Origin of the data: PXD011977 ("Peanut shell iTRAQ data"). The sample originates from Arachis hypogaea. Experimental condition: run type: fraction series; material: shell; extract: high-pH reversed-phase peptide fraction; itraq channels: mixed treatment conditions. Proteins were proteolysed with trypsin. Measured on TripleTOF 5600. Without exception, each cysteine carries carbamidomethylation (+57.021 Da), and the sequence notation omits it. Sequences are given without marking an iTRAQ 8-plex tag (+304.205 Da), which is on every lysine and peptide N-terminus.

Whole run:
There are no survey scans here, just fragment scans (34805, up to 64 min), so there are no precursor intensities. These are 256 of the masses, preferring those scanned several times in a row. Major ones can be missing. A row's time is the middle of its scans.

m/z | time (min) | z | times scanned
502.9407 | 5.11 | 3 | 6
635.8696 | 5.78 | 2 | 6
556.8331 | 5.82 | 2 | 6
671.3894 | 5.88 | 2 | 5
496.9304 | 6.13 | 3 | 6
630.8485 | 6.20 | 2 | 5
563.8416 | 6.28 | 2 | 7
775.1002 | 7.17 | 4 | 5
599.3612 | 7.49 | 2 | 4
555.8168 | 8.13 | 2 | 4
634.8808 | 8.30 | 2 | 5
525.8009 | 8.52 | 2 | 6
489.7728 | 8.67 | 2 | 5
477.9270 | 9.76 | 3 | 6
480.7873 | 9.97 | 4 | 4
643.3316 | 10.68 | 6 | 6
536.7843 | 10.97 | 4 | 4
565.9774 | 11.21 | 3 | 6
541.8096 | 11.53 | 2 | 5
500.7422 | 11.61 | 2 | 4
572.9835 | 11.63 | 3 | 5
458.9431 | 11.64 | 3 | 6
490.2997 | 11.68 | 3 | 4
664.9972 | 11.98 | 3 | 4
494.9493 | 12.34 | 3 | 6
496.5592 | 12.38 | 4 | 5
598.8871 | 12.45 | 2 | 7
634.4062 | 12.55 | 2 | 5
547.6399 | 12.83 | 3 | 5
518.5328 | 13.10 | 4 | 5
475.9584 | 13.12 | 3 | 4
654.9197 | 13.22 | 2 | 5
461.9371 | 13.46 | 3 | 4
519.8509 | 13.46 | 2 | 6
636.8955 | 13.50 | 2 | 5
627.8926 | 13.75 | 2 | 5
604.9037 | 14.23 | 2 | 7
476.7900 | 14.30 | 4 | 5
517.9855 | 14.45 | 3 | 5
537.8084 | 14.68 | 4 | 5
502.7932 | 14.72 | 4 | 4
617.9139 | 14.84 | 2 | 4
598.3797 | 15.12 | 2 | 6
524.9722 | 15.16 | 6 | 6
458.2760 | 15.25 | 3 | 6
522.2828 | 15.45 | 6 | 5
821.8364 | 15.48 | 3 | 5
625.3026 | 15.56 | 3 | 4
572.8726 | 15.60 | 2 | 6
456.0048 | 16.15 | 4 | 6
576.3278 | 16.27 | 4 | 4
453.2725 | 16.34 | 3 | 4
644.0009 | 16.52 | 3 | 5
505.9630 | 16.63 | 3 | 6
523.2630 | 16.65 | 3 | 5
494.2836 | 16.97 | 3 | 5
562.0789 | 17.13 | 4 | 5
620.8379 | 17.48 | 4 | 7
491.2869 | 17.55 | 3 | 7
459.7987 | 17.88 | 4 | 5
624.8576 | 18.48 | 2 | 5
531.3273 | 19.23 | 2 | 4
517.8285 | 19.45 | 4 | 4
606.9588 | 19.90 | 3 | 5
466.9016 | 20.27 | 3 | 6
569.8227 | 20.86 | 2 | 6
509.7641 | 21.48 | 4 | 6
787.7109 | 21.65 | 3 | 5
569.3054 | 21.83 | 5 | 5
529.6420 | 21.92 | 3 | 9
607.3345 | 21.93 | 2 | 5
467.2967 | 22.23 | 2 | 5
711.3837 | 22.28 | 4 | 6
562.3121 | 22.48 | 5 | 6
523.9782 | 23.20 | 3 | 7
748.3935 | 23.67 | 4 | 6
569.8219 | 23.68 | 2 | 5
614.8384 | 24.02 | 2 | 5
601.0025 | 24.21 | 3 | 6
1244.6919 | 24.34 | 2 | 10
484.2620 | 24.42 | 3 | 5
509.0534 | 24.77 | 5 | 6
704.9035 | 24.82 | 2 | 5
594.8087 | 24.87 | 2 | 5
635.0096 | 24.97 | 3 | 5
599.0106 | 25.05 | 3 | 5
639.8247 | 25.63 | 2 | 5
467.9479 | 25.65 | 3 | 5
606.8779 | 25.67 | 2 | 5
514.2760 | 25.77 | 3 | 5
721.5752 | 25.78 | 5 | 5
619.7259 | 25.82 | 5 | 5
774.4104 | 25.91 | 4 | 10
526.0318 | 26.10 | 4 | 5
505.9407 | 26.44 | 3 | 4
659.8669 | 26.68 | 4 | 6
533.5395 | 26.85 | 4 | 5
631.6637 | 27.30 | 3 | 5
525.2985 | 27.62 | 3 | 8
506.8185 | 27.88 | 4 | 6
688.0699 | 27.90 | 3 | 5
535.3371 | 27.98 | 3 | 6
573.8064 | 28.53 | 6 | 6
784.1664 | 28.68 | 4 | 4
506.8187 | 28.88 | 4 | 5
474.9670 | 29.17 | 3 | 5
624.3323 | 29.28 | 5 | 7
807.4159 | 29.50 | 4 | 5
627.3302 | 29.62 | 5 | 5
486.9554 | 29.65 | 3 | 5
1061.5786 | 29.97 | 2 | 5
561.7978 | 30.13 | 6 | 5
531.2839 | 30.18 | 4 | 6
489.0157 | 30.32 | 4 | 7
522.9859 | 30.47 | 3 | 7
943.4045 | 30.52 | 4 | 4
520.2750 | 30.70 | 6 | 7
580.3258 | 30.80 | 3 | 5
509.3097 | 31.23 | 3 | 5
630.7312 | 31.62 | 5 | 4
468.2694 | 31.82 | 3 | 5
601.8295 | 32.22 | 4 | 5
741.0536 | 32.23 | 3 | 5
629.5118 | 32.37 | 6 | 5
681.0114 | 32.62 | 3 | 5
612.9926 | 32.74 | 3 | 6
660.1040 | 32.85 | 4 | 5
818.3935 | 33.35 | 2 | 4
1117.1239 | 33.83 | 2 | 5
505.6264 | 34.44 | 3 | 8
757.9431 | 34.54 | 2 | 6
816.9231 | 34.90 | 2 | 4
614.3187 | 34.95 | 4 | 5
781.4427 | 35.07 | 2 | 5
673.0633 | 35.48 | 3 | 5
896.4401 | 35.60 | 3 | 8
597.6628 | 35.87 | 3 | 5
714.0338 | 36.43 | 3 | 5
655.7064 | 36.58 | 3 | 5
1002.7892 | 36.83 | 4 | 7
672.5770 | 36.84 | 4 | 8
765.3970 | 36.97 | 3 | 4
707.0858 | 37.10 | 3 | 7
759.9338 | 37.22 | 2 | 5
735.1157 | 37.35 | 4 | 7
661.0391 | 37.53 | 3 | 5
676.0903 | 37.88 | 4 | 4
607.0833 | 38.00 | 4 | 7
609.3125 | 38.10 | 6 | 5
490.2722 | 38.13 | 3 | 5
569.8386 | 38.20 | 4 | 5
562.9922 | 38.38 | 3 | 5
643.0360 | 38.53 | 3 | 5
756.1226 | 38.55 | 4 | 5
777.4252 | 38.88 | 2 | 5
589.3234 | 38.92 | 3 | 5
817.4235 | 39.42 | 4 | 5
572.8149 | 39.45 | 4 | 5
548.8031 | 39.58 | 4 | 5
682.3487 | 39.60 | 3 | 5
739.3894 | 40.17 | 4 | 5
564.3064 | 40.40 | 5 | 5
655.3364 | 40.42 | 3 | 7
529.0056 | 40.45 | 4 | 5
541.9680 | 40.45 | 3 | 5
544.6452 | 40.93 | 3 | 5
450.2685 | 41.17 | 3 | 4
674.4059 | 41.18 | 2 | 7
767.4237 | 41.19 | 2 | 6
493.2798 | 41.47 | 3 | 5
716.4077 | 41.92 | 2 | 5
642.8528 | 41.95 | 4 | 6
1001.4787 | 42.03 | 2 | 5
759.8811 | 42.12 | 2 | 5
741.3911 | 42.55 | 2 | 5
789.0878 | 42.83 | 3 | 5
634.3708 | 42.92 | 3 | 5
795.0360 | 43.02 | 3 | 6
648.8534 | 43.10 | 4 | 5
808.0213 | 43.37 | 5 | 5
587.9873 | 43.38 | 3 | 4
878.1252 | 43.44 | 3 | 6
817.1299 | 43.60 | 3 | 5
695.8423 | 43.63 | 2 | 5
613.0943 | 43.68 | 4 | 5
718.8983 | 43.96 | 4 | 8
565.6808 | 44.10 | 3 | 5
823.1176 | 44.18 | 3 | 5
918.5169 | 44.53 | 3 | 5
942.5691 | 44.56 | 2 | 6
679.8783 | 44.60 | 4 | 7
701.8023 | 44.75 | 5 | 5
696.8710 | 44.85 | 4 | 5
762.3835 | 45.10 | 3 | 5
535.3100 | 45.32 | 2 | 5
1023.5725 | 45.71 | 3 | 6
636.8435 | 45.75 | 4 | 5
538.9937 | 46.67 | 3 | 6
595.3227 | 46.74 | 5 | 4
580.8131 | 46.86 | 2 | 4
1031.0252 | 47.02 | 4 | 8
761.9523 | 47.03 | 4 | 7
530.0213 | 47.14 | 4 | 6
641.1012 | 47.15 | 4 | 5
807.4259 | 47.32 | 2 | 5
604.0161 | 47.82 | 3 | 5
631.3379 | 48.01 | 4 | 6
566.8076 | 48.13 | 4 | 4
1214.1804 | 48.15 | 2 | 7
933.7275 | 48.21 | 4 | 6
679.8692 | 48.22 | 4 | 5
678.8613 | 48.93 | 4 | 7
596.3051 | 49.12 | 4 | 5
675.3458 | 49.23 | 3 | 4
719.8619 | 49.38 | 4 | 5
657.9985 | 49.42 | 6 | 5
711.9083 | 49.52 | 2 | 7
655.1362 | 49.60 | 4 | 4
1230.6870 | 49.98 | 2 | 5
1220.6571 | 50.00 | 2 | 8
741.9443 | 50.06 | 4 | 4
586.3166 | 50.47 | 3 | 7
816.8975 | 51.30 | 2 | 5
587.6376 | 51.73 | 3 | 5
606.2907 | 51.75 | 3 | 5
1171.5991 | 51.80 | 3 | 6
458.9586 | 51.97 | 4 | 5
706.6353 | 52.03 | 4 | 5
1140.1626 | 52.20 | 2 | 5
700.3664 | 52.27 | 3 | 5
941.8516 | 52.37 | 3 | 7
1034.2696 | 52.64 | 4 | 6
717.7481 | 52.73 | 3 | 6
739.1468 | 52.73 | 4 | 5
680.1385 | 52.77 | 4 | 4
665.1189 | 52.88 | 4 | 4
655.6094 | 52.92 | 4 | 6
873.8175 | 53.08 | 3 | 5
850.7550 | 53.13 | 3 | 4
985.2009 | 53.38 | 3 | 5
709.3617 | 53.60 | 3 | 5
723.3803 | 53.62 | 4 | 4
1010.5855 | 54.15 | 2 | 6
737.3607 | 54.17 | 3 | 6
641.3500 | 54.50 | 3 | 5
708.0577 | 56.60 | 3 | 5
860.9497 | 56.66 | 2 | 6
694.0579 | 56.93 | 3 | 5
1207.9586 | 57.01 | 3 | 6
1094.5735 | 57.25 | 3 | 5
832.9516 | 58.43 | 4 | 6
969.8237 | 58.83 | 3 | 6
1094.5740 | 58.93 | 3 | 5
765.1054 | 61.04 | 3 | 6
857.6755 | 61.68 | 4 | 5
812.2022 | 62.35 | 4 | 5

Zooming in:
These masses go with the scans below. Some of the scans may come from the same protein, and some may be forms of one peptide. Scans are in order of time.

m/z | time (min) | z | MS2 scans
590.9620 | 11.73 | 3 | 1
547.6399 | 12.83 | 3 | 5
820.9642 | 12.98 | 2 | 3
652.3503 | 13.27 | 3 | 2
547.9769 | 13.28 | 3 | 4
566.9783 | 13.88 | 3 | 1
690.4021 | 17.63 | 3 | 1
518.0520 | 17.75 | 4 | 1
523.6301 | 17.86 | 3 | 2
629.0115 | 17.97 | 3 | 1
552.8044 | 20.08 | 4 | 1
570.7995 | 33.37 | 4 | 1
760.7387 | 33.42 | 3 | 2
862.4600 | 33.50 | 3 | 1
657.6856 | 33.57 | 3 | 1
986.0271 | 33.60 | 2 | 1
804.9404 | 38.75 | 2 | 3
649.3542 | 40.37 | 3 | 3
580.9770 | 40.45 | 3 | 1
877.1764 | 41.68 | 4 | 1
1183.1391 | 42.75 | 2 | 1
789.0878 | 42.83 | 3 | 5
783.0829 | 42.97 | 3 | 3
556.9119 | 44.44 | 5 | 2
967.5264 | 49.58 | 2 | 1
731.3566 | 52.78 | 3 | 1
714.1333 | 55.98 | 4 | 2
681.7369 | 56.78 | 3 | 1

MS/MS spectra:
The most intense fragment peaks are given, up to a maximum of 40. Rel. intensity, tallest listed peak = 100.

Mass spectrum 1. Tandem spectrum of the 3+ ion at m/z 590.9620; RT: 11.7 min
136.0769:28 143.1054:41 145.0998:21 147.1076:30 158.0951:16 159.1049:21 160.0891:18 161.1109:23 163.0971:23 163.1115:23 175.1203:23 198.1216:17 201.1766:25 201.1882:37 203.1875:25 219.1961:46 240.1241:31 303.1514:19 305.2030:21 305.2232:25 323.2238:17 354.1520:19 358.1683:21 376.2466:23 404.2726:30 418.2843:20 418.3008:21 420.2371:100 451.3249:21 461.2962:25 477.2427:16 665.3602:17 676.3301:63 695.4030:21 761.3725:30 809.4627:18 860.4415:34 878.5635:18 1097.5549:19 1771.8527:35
Candidate: DYRGDVSAVEAER - 90%
From: MHD domain-containing protein (Ahy_A03g011140, A0A445DPR4)
Peak labels: 175.1203 [y1] | 761.3725 [y7] | 860.4415 [y8] | 676.3301 [y12²⁺] | 420.2371 [b1] | 1097.5549 [b7] | 358.1683 [y3-NH3] | 136.0769 [imm. Y]

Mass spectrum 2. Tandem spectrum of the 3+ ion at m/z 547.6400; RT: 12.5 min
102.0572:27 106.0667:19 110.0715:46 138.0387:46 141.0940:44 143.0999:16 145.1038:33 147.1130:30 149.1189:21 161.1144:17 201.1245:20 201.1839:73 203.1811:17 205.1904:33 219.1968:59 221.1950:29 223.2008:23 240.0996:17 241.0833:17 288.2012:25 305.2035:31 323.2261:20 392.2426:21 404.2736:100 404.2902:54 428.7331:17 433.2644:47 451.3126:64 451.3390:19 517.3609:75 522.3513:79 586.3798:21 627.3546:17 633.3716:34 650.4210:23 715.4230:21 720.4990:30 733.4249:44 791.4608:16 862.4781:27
Candidate: VLSEEEQAK - 99%
From: ATPase inhibitor (Ahy_A09g041970, A0A445BEF3)
Peak labels: 451.3126 [y1] | 522.3513 [y2] | 650.4210 [y3] | 404.2736 [b1] | 517.3609 [b2] | 733.4249 [b4] | 862.4781 [b5] | 633.3716 [y3-NH3] | 586.3798 [b3-H2O] | 715.4230 [b4-H2O]

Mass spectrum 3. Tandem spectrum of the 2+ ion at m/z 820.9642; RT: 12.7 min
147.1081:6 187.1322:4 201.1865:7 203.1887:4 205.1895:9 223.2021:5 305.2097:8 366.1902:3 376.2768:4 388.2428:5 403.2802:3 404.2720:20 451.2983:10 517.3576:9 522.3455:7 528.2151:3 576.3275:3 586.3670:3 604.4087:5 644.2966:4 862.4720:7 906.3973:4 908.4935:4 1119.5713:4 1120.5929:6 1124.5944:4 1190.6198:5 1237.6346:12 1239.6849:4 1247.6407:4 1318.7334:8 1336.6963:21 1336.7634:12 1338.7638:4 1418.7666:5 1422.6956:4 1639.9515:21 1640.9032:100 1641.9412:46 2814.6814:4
The same neutral mass as scan 2, at another charge and at about the same time. Recurring here: that scan's b1, b2, b5 and y2.
Candidate: VLSEEEQAK - 90%
From: ATPase inhibitor (Ahy_A09g041970, A0A445BEF3)
Peak labels: 522.3455 [y2] | 908.4935 [y5] | 1124.5944 [y7] | 1237.6346 [y8] | 404.2720 [b1] | 517.3576 [b2] | 604.4087 [b3] | 862.4720 [b5] | 1119.5713 [b7] | 1190.6198 [b8] | 376.2768 [a1] | 1640.9032 [parent] | 305.2097 [intact tag]

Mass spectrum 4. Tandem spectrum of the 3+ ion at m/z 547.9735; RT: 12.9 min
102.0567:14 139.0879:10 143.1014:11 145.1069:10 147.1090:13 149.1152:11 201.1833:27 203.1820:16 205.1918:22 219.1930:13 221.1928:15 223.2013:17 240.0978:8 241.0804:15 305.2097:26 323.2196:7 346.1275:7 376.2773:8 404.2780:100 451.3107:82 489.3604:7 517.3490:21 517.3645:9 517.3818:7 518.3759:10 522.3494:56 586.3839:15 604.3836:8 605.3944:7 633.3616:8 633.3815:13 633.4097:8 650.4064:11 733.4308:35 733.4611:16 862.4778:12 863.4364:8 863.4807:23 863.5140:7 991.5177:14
Candidate: VLSEEEQAK selected as M+1 - 90%
From: ATPase inhibitor (Ahy_A09g041970, A0A445BEF3)
Peak labels: 451.3107 [y1] | 522.3494 [y2] | 650.4064 [y3] | 404.2780 [b1] | 517.3645 [b2] | 604.3836 [b3] | 733.4308 [b4] | 862.4778 [b5] | 991.5177 [b6] | 633.3815 [y3-NH3] | 586.3839 [b3-H2O] | 376.2773 [a1] | 489.3604 [a2] | 305.2097 [intact tag] | 863.4807 [b5 isotope]

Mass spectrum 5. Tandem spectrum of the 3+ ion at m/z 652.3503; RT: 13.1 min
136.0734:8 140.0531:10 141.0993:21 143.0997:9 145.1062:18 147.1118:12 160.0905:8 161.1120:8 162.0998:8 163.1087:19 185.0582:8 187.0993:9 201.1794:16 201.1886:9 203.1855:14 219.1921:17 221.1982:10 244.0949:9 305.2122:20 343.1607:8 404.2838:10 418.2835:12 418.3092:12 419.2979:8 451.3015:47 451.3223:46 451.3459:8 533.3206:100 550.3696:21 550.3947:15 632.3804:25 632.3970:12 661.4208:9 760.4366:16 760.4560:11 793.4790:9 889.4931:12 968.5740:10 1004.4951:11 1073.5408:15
Candidate: IDVQEDSANEVK - 99%
From: a variant or close relative of Uncharacterized protein (Ahy_A09g045038, A0A445BLD8)
Peak labels: 451.3223 [y1] | 550.3947 [y2] | 793.4790 [y4] | 632.3970 [b3] | 760.4560 [b4] | 889.4931 [b5] | 661.4208 [y3-H2O] | 1073.5408 [b7-H2O] | 305.2122 [intact tag]

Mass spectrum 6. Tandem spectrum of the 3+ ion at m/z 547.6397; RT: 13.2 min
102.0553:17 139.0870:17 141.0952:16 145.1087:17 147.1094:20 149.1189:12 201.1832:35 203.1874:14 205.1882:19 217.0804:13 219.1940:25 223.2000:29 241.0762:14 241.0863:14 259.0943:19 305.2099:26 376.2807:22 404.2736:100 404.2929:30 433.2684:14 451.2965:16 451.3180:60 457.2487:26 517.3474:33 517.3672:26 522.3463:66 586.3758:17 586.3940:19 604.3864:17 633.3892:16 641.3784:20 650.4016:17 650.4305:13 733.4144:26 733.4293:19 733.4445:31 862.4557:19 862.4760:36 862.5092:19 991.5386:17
Same precursor as scan 2. Recurring here: scan 2's b1, b2, b5, y1 and y2.
Candidate: VLSEEEQAK - 99%
From: ATPase inhibitor (Ahy_A09g041970, A0A445BEF3)
Peak labels: 451.3180 [y1] | 522.3463 [y2] | 650.4016 [y3] | 404.2736 [b1] | 517.3672 [b2] | 604.3864 [b3] | 733.4445 [b4] | 862.4760 [b5] | 991.5386 [b6] | 633.3892 [y3-NH3] | 586.3940 [b3-H2O] | 376.2807 [a1] | 217.0804 [internal SE] | 102.0553 [imm. E] | 305.2099 [intact tag]

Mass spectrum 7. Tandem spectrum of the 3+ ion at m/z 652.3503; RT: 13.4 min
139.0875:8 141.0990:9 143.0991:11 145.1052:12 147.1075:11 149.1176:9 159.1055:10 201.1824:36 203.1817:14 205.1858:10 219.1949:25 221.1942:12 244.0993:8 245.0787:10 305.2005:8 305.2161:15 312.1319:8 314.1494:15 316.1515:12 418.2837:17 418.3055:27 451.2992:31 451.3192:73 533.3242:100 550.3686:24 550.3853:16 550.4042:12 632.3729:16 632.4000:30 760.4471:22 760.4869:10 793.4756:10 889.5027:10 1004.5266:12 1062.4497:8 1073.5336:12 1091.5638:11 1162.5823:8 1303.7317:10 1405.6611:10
The same precursor as scan 5 and at about the same time. Shared peaks include scan 5's b3, b4, b5, y1, y2 and y4.
Candidate: IDVQEDSANEVK - 99%
From: a variant or close relative of Uncharacterized protein (Ahy_A09g045038, A0A445BLD8)
Peak labels: 451.3192 [y1] | 550.3853 [y2] | 793.4756 [y4] | 533.3242 [b2] | 632.4000 [b3] | 760.4471 [b4] | 889.5027 [b5] | 1004.5266 [b6] | 1091.5638 [b7] | 1162.5823 [b8] | 1405.6611 [b10] | 1073.5336 [b7-H2O] | 245.0787 [internal ED] | 305.2161 [intact tag]

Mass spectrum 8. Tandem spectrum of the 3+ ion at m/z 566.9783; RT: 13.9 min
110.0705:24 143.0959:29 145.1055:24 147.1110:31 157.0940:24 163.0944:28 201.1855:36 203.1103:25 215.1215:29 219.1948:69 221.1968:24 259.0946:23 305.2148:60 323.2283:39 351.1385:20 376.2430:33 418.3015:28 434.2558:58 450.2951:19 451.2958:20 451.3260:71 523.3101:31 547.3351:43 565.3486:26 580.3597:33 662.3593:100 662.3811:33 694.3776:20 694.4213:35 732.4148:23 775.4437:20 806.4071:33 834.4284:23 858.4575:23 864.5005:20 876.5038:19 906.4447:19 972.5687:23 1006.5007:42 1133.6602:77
Candidate: EIDITENEK - 95%
From: Uncharacterized protein (Ahy_B06g084209, A0A444YRC5)
Peak labels: 451.3260 [y1] | 580.3597 [y2] | 434.2558 [b1] | 547.3351 [b2] | 662.3593 [b3] | 775.4437 [b4] | 876.5038 [b5] | 806.4071 [y4-NH3] | 305.2148 [intact tag]

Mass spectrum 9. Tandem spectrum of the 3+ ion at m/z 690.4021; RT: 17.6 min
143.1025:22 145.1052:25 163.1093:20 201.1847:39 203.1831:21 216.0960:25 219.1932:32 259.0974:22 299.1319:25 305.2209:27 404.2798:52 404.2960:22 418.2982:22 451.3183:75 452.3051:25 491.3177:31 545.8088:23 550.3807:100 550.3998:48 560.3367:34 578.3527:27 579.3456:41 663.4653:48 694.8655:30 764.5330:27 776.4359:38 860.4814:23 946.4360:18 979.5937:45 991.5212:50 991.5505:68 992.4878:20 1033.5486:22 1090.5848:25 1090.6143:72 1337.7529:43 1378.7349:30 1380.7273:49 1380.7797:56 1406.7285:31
Candidate: VSSPTTNVSQTLVK - 99%
From: RNA helicase (Ahy_A01g004232, A0A445EVK0)
Peak labels: 451.3183 [y1] | 550.3807 [y2] | 663.4653 [y3] | 764.5330 [y4] | 979.5937 [y6] | 404.2798 [b1] | 491.3177 [b2] | 578.3527 [b3] | 776.4359 [b5] | 991.5505 [b7] | 1090.6143 [b8] | 1406.7285 [b11] | 560.3367 [b3-H2O] | 216.0960 [internal TN]

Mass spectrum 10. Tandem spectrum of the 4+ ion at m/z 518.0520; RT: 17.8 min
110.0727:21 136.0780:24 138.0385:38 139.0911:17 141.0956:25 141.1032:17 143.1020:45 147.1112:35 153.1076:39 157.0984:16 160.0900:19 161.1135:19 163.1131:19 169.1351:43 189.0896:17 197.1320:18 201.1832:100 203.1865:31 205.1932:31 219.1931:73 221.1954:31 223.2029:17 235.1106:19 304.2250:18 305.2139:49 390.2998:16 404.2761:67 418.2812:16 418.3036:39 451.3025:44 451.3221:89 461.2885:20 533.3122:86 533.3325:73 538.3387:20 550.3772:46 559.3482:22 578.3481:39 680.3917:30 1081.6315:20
The same neutral mass as scan 9, in a different charge state and at about the same time. The peaks in common include that scan's b1, b3, y1 and y2.
Candidate: VSSPTTNVSQTLVK - 90%
From: RNA helicase (Ahy_A01g004232, A0A445EVK0)
Peak labels: 451.3221 [y1] | 550.3772 [y2] | 404.2761 [b1] | 578.3481 [b3] | 305.2139 [intact tag]

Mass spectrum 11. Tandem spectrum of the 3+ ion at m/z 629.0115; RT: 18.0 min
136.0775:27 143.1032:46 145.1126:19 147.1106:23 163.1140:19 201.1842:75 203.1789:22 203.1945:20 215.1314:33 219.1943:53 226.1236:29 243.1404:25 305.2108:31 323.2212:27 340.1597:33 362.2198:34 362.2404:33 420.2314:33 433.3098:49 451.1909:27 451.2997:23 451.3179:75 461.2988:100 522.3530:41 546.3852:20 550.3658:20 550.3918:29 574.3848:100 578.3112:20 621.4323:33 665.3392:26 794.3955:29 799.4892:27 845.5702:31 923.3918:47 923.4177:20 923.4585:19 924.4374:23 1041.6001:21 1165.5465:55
Candidate: DASSEELEVVAK - 99%
From: Glucose-6-phosphate 1-dehydrogenase (Ahy_A10g047211, A0A445B1Z1)
Peak labels: 451.3179 [y1] | 522.3530 [y2] | 621.4323 [y3] | 420.2314 [b1] | 578.3112 [b3] | 665.3392 [b4] | 794.3955 [b5] | 923.4177 [b6] | 1165.5465 [b8] | 433.3098 [y1-H2O] | 305.2108 [intact tag]

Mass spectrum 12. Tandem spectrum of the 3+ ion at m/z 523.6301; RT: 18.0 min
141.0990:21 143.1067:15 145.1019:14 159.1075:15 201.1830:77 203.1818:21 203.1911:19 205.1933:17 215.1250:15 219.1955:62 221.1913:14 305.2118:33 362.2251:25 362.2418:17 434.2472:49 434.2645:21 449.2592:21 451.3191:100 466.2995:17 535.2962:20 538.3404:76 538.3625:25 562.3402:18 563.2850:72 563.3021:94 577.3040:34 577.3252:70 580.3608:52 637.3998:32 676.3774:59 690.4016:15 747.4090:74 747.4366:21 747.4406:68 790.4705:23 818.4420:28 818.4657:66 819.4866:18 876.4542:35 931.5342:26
Candidate: EEIAEIEK - 95%
From: Glycine cleavage system P protein (Ahy_B06g085827, A0A444YVR3)
Peak labels: 451.3191 [y1] | 580.3608 [y2] | 434.2472 [b1] | 563.3021 [b2] | 676.3774 [b3] | 747.4090 [b4] | 876.4542 [b5] | 562.3402 [y2-H2O] | 535.2962 [a2] | 305.2118 [intact tag]

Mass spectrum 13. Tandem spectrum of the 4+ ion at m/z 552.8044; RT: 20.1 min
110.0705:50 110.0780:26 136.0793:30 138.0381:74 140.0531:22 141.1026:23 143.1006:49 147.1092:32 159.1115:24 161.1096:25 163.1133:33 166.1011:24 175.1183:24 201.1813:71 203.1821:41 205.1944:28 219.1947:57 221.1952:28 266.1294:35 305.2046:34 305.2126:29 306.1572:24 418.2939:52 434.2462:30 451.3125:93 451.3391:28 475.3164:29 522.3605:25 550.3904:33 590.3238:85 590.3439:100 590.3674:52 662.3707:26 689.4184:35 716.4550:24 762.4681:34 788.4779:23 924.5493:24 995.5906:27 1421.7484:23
Candidate: AALGVHAAAYEAAADAK - 90%
From: Asparagine synthetase [glutamine-hydrolyzing] (Ahy_B09g098235, A0A444XRE2)
Peak labels: 451.3125 [y1] | 522.3605 [y2] | 716.4550 [b5] | 924.5493 [b7] | 995.5906 [b8] | 110.0705 [imm. H] | 305.2126 [intact tag]

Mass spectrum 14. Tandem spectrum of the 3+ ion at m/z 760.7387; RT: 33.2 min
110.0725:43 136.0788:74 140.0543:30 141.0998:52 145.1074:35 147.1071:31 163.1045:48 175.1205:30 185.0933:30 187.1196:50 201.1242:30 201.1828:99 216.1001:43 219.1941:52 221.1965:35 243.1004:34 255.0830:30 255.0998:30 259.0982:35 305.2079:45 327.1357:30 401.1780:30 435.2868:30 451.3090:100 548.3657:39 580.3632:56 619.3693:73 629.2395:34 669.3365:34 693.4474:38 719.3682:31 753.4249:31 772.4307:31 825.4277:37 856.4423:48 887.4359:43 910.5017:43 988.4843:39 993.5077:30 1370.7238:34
Candidate: SAVGYQPTLATDLGGLQER - 60%; else something else - 40%
From: ATP synthase subunit beta (Ahy_B09g099922, A0A444XW75), if the peptide is right
Peak labels: 175.1205 [y1] | 772.4307 [y7] | 1370.7238 [y13] | 619.3693 [b4] | 910.5017 [b6] | 435.2868 [a2]

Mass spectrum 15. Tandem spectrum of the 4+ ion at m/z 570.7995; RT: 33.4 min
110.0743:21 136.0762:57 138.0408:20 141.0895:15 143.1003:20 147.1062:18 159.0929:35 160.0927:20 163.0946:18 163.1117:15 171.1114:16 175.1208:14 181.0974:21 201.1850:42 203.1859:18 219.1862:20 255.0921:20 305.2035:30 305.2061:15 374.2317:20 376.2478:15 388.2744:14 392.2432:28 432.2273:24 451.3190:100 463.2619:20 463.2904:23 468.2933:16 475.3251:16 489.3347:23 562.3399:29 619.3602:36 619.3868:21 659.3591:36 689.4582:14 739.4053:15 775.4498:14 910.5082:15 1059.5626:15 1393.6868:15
Candidate: SAVGYQPTLATDLGGLQER - 99%
From: ATP synthase subunit beta (Ahy_B09g099922, A0A444XW75)
Peak labels: 175.1208 [y1] | 432.2273 [y3] | 659.3591 [y6] | 1059.5626 [y10] | 463.2904 [b2] | 619.3868 [b4] | 910.5082 [b6] | 136.0762 [imm. Y]

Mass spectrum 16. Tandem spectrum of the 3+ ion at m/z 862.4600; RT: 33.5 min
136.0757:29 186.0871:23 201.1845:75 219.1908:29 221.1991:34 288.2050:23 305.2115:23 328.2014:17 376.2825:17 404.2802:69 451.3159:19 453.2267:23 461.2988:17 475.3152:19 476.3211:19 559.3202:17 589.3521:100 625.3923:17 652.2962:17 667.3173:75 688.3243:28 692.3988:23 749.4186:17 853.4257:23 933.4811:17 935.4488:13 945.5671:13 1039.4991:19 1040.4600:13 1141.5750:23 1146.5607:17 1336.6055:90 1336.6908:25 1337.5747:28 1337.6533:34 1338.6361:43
Candidate: VANMPKPEASVADVDFMR - 90%
From: Water stress and hypersensitive response domain-containing protein (Ahy_A04g018088, A0A445DCU0)
Peak labels: 453.2267 [y3] | 667.3173 [y5] | 1039.4991 [y9] | 1336.6055 [y12] | 933.4811 [y14²⁺] | 404.2802 [b1] | 475.3152 [b2] | 589.3521 [b3] | 625.3923 [b6²⁺] | 376.2825 [a1] | 186.0871 [internal AN] | 305.2115 [intact tag]

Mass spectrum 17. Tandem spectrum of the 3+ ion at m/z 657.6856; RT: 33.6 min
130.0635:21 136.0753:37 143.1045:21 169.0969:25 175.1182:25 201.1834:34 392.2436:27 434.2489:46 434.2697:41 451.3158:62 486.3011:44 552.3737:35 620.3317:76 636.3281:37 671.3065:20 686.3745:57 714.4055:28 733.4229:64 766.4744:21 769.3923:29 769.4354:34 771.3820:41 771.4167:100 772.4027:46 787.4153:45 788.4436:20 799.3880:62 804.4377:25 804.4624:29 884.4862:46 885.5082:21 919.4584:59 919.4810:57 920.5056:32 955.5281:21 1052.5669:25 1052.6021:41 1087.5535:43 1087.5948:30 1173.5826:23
Candidate: EWLADPAIGNNPTLR - 99%
From: Coatomer subunit epsilon (Ahy_Scaffold6g107954, A0A444WP95)
Peak labels: 175.1182 [y1] | 486.3011 [y4] | 771.4167 [y7] | 884.4862 [y8] | 955.5281 [y9] | 1052.6021 [y10] | 434.2489 [b1] | 620.3317 [b2] | 733.4229 [b3] | 804.4624 [b4] | 919.4810 [b5] | 1087.5535 [b7]

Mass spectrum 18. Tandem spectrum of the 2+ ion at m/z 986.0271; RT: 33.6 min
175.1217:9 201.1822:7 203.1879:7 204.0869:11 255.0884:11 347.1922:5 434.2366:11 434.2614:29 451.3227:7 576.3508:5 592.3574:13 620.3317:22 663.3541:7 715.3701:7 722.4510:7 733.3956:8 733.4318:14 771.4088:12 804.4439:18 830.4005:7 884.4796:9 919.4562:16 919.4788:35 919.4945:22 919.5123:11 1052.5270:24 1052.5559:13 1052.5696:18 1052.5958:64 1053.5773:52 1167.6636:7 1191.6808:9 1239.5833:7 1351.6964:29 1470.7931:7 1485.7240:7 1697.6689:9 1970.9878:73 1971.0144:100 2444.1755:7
The same neutral mass as scan 17, at another charge and at about the same time. Shared peaks include scan 17's b2, b3, b4, b5, y1, y7, y8 and y10.
Candidate: EWLADPAIGNNPTLR - 99%
From: Coatomer subunit epsilon (Ahy_Scaffold6g107954, A0A444WP95)
Peak labels: 175.1217 [y1] | 771.4088 [y7] | 884.4796 [y8] | 1052.5958 [y10] | 434.2614 [b1] | 620.3317 [b2] | 733.4318 [b3] | 804.4439 [b4] | 919.4788 [b5] | 434.2366 [y8-NH3²⁺]

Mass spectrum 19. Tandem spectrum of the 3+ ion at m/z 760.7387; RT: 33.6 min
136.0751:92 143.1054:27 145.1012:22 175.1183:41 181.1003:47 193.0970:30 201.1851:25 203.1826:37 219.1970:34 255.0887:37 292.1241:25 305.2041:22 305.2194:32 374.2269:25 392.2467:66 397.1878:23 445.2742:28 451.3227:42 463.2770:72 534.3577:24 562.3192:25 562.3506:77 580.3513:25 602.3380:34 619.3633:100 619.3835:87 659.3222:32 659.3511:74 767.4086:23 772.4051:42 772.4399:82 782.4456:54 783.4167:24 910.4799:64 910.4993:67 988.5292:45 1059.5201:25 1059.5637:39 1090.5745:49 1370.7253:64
The same neutral mass as scan 15, in a different charge state and at about the same time. The peaks in common include scan 15's b6, y1, y6 and y10.
Candidate: SAVGYQPTLATDLGGLQER - 99%
From: ATP synthase subunit beta (Ahy_B09g099922, A0A444XW75)
Peak labels: 175.1183 [y1] | 602.3380 [y5] | 659.3511 [y6] | 772.4399 [y7] | 988.5292 [y9] | 1059.5637 [y10] | 1370.7253 [y13] | 392.2467 [b1] | 463.2770 [b2] | 562.3506 [b3] | 619.3633 [b4] | 782.4456 [b5] | 910.4993 [b6] | 445.2742 [b2-H2O] | 1090.5745 [b8-H2O] | 534.3577 [a3] | 136.0751 [imm. Y]

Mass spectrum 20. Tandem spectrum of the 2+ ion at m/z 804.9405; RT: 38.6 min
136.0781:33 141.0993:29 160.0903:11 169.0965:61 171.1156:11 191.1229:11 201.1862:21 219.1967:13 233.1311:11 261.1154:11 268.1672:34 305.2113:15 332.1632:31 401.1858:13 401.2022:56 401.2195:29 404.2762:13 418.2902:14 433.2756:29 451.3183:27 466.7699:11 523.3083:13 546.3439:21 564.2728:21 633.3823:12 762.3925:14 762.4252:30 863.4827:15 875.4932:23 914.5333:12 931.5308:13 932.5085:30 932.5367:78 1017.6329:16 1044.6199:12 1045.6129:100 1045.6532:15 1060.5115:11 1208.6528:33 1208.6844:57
Candidate: QISELGIYPAVD - 99%
From: ATP synthase subunit beta (Ahy_B09g099922, A0A444XW75)
Peak labels: 401.2022 [y4] | 564.2728 [y5] | 433.2756 [b1] | 633.3823 [b3] | 762.4252 [b4] | 932.5367 [b6] | 1045.6129 [b7] | 1208.6844 [b8] | 914.5333 [b6-H2O] | 169.0965 [internal PA] | 268.1672 [internal PAV] | 332.1632 [internal YPA] | 136.0781 [imm. Y] | 305.2113 [intact tag]

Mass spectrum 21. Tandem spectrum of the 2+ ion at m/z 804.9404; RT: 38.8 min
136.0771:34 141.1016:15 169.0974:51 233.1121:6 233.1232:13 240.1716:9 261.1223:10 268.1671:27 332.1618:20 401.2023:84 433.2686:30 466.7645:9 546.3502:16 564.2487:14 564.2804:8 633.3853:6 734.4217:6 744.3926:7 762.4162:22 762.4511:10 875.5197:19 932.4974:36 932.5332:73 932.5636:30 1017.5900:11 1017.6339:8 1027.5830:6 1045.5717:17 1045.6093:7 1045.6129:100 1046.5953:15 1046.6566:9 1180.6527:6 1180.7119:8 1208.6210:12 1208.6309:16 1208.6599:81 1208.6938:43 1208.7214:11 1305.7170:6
Same precursor as scan 20 and at about the same time. Shared peaks include that scan's b1, b3, b4, b6, b7, b8 and y4.
Candidate: QISELGIYPAVD - 99%
From: ATP synthase subunit beta (Ahy_B09g099922, A0A444XW75)
Peak labels: 233.1121 [y2] | 401.2023 [y4] | 433.2686 [b1] | 546.3502 [b2] | 633.3853 [b3] | 762.4162 [b4] | 875.5197 [b5] | 932.5332 [b6] | 1045.6129 [b7] | 1208.6938 [b8] | 1305.7170 [b9] | 141.1016 [internal PA-CO] | 169.0974 [internal PA] | 261.1223 [internal YP] | 332.1618 [internal YPA] | 136.0771 [imm. Y]

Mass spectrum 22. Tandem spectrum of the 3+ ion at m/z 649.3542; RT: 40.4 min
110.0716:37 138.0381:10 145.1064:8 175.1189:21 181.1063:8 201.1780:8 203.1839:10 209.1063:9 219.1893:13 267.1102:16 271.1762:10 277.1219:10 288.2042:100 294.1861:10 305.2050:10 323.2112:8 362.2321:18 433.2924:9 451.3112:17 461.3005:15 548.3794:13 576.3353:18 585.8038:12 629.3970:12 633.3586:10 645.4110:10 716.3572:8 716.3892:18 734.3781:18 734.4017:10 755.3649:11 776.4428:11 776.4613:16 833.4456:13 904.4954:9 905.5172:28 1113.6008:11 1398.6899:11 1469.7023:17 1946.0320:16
Candidate: GVN(+0.98)GTVAHEFIIDLR - 99%
From: Glycine cleavage system P protein (Ahy_B06g085827, A0A444YVR3)
Peak labels: 175.1189 [y1] | 288.2042 [y2] | 629.3970 [y5] | 776.4613 [y6] | 905.5172 [y7] | 1113.6008 [y9] | 362.2321 [b1] | 461.3005 [b2] | 576.3353 [b3] | 633.3586 [b4] | 734.4017 [b5] | 904.4954 [b7] | 585.8038 [b9²⁺] | 271.1762 [y2-NH3] | 734.3781 [y13-H2O²⁺] | 716.3892 [b5-H2O] | 267.1102 [internal HE] | 110.0716 [imm. H]

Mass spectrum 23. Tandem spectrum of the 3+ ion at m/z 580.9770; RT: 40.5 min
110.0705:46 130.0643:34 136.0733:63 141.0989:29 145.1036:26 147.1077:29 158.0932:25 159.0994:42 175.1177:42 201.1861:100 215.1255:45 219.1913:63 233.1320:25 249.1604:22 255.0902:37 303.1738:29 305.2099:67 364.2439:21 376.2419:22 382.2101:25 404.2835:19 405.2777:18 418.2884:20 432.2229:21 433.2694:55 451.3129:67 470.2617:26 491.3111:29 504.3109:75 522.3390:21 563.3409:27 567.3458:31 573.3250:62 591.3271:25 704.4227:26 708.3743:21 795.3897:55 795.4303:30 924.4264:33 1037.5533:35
Candidate: QASILESYLEQR - 50%; else QASIIESYLEQR - 50%
The I/L forms fit the peaks equally well.
From: NERD domain-containing protein (Ahy_A05g024892, A0A445D712)
Peak labels, assuming the first: 175.1177 [y1] | 303.1738 [y2] | 432.2229 [y3] | 708.3743 [y5] | 795.3897 [y6] | 924.4264 [y7] | 433.2694 [b1] | 504.3109 [b2] | 704.4227 [b4] | 158.0932 [y1-NH3] | 573.3250 [b3-H2O] | 405.2777 [a1] | 563.3409 [a3] | 136.0733 [imm. Y] | 305.2099 [intact tag]

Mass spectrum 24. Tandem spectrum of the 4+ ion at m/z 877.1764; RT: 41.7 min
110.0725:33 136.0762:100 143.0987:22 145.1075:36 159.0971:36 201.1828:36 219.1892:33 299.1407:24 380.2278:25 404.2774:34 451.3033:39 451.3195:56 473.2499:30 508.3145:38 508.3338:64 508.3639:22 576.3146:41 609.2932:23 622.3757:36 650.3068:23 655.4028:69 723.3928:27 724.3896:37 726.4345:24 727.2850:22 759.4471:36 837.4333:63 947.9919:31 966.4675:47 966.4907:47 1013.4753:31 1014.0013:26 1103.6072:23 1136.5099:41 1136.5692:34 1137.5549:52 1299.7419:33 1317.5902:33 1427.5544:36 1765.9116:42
Candidate: VGDFNESTYYMEGNTGHPVFETAFGK - 90%
From: Beta-ureidopropionase (Ahy_A03g011825, A0A445DRU5)
Peak labels: 451.3195 [y1] | 508.3338 [y2] | 655.4028 [y3] | 726.4345 [y4] | 1103.6072 [y7] | 1299.7419 [y9] | 1765.9116 [y14] | 947.9919 [y15²⁺] | 404.2774 [b1] | 723.3928 [b4] | 837.4333 [b5] | 966.4907 [b6] | 1136.5692 [b8-H2O] | 1137.5549 [b8-NH3] | 110.0725 [imm. H] | 136.0762 [imm. Y]

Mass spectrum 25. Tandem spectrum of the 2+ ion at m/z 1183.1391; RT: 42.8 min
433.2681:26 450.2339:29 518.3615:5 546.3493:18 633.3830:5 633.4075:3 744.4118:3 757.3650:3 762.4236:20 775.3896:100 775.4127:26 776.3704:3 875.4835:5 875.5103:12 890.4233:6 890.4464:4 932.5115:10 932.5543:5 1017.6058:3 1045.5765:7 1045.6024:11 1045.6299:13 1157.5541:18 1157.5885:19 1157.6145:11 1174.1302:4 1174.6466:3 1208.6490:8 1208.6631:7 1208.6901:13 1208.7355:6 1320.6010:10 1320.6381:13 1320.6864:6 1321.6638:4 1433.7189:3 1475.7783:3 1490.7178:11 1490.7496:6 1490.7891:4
Compared with scan 20, the neutral mass is about 756.40 Da heavier. The peaks in common include scan 20's b1, b3, b4, b7 and b8. Moved by the same mass: that scan's y4 to 1157.5885 (y11 here).
Candidate: QISELGIYPAVDPLDSTSR - 99%
From: ATP synthase subunit beta (Ahy_B09g099922, A0A444XW75)
Peak labels: 450.2339 [y4] | 775.3896 [y7] | 890.4233 [y8] | 1157.5885 [y11] | 1320.6381 [y12] | 1433.7189 [y13] | 1490.7496 [y14] | 433.2681 [b1] | 546.3493 [b2] | 633.3830 [b3] | 762.4236 [b4] | 875.5103 [b5] | 1045.6299 [b7] | 1208.6901 [b8] | 744.4118 [b4-H2O] | 518.3615 [a2] | 1174.1302 [parent-H2O²⁺]

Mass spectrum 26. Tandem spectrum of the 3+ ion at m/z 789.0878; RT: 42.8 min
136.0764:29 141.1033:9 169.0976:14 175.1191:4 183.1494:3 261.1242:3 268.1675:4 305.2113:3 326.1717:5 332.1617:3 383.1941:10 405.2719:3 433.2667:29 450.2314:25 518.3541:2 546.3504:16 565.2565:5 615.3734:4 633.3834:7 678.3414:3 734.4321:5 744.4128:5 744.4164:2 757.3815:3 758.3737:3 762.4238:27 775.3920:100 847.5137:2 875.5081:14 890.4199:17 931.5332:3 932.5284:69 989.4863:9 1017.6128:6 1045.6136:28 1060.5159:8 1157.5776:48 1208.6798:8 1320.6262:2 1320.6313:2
The same neutral mass as scan 25, at another charge and at about the same time. The peaks in common include scan 25's b5, b7, b8, y4, y7, y8, y11 and y12.
Candidate: QISELGIYPAVDPLDSTSR - 99%
From: ATP synthase subunit beta (Ahy_B09g099922, A0A444XW75)
Peak labels: 175.1191 [y1] | 450.2314 [y4] | 565.2565 [y5] | 678.3414 [y6] | 775.3920 [y7] | 890.4199 [y8] | 989.4863 [y9] | 1060.5159 [y10] | 1157.5776 [y11] | 1320.6313 [y12] | 433.2667 [b1] | 546.3504 [b2] | 633.3834 [b3] | 762.4238 [b4] | 875.5081 [b5] | 932.5284 [b6] | 1045.6136 [b7] | 1208.6798 [b8] | 757.3815 [y7-H2O] | 758.3737 [y7-NH3] | 615.3734 [b3-H2O] | 744.4164 [b4-H2O] | 405.2719 [a1] | 518.3541 [a2] | 734.4321 [a4] | 847.5137 [a5] | 141.1033 [internal PA-CO] | 169.0976 [internal PA] | 261.1242 [internal YP] | 326.1717 [internal DPL] | 332.1617 [internal YPA] | 136.0764 [imm. Y] | 305.2113 [intact tag]

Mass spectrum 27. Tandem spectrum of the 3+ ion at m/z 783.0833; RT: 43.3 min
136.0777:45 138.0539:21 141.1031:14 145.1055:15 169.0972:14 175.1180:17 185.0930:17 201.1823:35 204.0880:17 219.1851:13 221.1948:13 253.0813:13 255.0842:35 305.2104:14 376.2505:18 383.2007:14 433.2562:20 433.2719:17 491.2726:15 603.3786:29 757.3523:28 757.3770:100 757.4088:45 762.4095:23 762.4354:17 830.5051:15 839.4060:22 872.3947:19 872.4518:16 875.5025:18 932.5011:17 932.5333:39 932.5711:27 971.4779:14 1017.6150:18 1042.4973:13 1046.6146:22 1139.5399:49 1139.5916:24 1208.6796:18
Candidate: QISELGIYPAVDPLD(-18.01)STSR - 40%; else QISELGIYPAVDPLDST(-18.01)SR - 25%; else QISELGIYPAVDPLDS(-18.01)TSR - 10%; else QISELGIYPAVDPLDSTS(-18.01)R - 10%
Same sequence; the site is what is uncertain.
From: ATP synthase subunit beta (Ahy_B09g099922, A0A444XW75)
Peak labels, assuming the first: 175.1180 [y1] | 757.3770 [y7] | 872.3947 [y8] | 971.4779 [y9] | 1042.4973 [y10] | 1139.5916 [y11] | 433.2719 [b1] | 762.4354 [b4] | 875.5025 [b5] | 932.5333 [b6] | 1208.6796 [b8] | 136.0777 [imm. Y] | 305.2104 [intact tag]

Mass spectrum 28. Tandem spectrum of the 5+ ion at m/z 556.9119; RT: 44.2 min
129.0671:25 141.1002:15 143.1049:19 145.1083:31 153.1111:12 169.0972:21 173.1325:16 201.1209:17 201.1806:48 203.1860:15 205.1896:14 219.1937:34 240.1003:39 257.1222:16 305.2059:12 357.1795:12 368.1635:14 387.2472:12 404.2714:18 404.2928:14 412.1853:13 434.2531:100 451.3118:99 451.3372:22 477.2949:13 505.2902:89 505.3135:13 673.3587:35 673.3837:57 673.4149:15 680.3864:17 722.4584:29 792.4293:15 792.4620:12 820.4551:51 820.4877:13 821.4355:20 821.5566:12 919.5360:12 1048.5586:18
Candidate: EAPAFVEQATEQQILVTGIK - 90%
From: ATP synthase subunit beta (Ahy_B09g099922, A0A444XW75)
Peak labels: 451.3118 [y1] | 722.4584 [y4] | 434.2531 [b1] | 505.2902 [b2] | 673.3837 [b4] | 820.4551 [b5] | 919.5360 [b6] | 1048.5586 [b7] | 477.2949 [a2] | 141.1002 [internal AP-CO] | 169.0972 [internal AP] | 201.1209 [internal VT] | 257.1222 [internal QQ]

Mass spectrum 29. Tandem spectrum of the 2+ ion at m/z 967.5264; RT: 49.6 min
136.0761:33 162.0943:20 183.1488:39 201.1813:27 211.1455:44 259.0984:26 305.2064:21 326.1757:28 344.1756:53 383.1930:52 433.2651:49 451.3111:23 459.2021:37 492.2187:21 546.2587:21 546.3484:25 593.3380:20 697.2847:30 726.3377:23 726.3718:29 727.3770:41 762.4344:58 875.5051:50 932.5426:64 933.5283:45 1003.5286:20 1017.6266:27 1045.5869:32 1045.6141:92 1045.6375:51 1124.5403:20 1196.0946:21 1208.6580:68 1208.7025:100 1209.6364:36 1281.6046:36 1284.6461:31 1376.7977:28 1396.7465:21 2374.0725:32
Compared with scan 20, this peptide measures about 325.17 Da heavier. Shared peaks include that scan's b1, b4, b6, b7 and b8. Shifted by that mass: that scan's y4 to 726.3718 (y7 here).
Candidate: QISELGIYPAVDPLD - 99%
From: ATP synthase subunit beta (Ahy_B09g099922, A0A444XW75)
Peak labels: 344.1756 [y3] | 459.2021 [y4] | 726.3718 [y7] | 433.2651 [b1] | 546.3484 [b2] | 762.4344 [b4] | 875.5051 [b5] | 932.5426 [b6] | 1045.6141 [b7] | 1208.7025 [b8] | 1376.7977 [b10] | 326.1757 [y3-H2O] | 383.1930 [internal PAVD] | 136.0761 [imm. Y]

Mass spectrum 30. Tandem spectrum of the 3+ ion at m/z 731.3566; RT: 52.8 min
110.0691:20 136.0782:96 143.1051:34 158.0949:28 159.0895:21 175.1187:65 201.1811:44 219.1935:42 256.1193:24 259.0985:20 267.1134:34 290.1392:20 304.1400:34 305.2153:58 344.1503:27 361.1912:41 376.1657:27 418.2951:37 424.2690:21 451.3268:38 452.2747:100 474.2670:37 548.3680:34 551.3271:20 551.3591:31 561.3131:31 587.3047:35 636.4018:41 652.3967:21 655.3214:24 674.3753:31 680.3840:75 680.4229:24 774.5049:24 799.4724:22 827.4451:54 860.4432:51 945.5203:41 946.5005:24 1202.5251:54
Candidate: unassigned

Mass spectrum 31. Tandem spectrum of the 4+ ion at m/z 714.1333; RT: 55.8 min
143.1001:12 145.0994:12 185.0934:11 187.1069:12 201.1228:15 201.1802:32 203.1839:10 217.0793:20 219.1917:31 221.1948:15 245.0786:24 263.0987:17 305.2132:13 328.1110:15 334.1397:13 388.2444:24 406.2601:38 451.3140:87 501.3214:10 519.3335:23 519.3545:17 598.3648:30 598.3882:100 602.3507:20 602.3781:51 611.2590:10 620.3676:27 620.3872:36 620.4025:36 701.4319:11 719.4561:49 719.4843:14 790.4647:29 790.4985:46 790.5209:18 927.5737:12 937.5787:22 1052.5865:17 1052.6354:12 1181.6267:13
Candidate: TITVAFDETTSLEDVDTLFK - 99%
From: Glycine cleavage system P protein (Ahy_B06g085827, A0A444YVR3)
Peak labels: 451.3140 [y1] | 598.3882 [y2] | 406.2601 [b1] | 519.3545 [b2] | 620.3872 [b3] | 719.4561 [b4] | 790.4985 [b5] | 937.5787 [b6] | 1052.5865 [b7] | 1181.6267 [b8] | 602.3781 [b3-H2O] | 201.1228 [internal TV] | 217.0793 [internal DT] | 334.1397 [internal AFD] | 305.2132 [intact tag]

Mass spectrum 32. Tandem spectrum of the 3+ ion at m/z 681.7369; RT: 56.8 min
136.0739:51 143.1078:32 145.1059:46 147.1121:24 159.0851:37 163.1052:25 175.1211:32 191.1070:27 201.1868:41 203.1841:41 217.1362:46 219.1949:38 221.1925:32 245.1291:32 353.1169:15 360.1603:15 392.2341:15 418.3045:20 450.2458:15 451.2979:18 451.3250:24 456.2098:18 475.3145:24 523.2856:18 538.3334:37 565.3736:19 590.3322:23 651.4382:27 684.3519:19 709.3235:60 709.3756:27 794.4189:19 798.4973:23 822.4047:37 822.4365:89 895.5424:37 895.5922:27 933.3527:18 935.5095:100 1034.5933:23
Candidate: SMGELLVLPFLSK selected as M+1 - 99%
From: Importin N-terminal domain-containing protein (Ahy_B03g065670, A0A445A258)
Peak labels: 451.3250 [y1] | 651.4382 [y3] | 798.4973 [y4] | 895.5424 [y5] | 523.2856 [b2] | 822.4365 [b5] | 935.5095 [b6] | 1034.5933 [b7]

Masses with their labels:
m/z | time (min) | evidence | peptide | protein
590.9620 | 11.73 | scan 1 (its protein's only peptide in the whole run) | DYRGDVSAVEAER | MHD domain-containing protein (A0A445DPR4) (rests on one peptide)
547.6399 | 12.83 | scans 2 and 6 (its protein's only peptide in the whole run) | VLSEEEQAK | ATPase inhibitor (A0A445BEF3) (rests on one peptide)
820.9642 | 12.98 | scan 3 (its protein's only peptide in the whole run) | VLSEEEQAK | ATPase inhibitor (A0A445BEF3) (rests on one peptide)
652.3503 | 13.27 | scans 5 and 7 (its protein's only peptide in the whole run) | IDVQEDSANEVK | a variant or close relative of Uncharacterized protein (A0A445BLD8) (rests on one peptide)
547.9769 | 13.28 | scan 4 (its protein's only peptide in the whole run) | VLSEEEQAK selected as M+1 | ATPase inhibitor (A0A445BEF3) (rests on one peptide)
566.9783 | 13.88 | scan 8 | EIDITENEK | Uncharacterized protein (A0A444YRC5)
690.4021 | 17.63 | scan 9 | VSSPTTNVSQTLVK | RNA helicase (A0A445EVK0)
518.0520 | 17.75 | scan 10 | VSSPTTNVSQTLVK | RNA helicase (A0A445EVK0)
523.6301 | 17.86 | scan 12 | EEIAEIEK | Glycine cleavage system P protein (A0A444YVR3)
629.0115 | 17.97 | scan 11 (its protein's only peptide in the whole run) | DASSEELEVVAK | Glucose-6-phosphate 1-dehydrogenase (A0A445B1Z1) (rests on one peptide)
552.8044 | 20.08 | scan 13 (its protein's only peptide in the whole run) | AALGVHAAAYEAAADAK | Asparagine synthetase [glutamine-hydrolyzing] (A0A444XRE2) (rests on one peptide)
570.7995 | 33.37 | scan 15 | SAVGYQPTLATDLGGLQER | ATP synthase subunit beta (A0A444XW75)
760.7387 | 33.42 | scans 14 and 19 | SAVGYQPTLATDLGGLQER | ATP synthase subunit beta (A0A444XW75)
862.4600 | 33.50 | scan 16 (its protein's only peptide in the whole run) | VANMPKPEASVADVDFMR | Water stress and hypersensitive response domain-containing protein (A0A445DCU0) (rests on one peptide)
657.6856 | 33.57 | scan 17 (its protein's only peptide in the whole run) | EWLADPAIGNNPTLR | Coatomer subunit epsilon (A0A444WP95) (rests on one peptide)
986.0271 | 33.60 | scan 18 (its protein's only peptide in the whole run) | EWLADPAIGNNPTLR | Coatomer subunit epsilon (A0A444WP95) (rests on one peptide)
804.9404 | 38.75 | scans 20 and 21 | QISELGIYPAVD | ATP synthase subunit beta (A0A444XW75)
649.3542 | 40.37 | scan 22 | GVN(+0.98)GTVAHEFIIDLR | Glycine cleavage system P protein (A0A444YVR3)
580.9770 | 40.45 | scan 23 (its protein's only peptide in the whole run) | QASILESYLEQR (I or L uncertain) | NERD domain-containing protein (A0A445D712) (rests on one peptide)
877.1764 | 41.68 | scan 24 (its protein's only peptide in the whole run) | VGDFNESTYYMEGNTGHPVFETAFGK | Beta-ureidopropionase (A0A445DRU5) (rests on one peptide)
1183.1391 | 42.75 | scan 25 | QISELGIYPAVDPLDSTSR | ATP synthase subunit beta (A0A444XW75)
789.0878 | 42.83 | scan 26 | QISELGIYPAVDPLDSTSR | ATP synthase subunit beta (A0A444XW75)
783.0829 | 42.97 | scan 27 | QISELGIYPAVDPLD(-18.01)STSR (site uncertain) | ATP synthase subunit beta (A0A444XW75)
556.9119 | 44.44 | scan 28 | EAPAFVEQATEQQILVTGIK | ATP synthase subunit beta (A0A444XW75)
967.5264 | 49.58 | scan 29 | QISELGIYPAVDPLD | ATP synthase subunit beta (A0A444XW75)
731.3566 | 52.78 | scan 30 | unknown | -
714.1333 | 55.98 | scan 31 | TITVAFDETTSLEDVDTLFK | Glycine cleavage system P protein (A0A444YVR3)
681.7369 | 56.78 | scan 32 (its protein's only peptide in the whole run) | SMGELLVLPFLSK selected as M+1 | Importin N-terminal domain-containing protein (A0A445A258) (rests on one peptide)

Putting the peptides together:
- Scans 12, 22 and 31: 3 peptides of Glycine cleavage system P protein (Ahy_B06g085827, A0A444YVR3). These scans cover residues 489-508, 879-893 and 953-960 of its 1041 residues.
- Scans 15, 19, 20, 21, 25, 26, 27, 28 and 29: 5 peptides of ATP synthase subunit beta (Ahy_B09g099922, A0A444XW75). These scans cover residues 208-227, 368-386 and 429-447 of its 570 residues. Scan 14 may belong here too.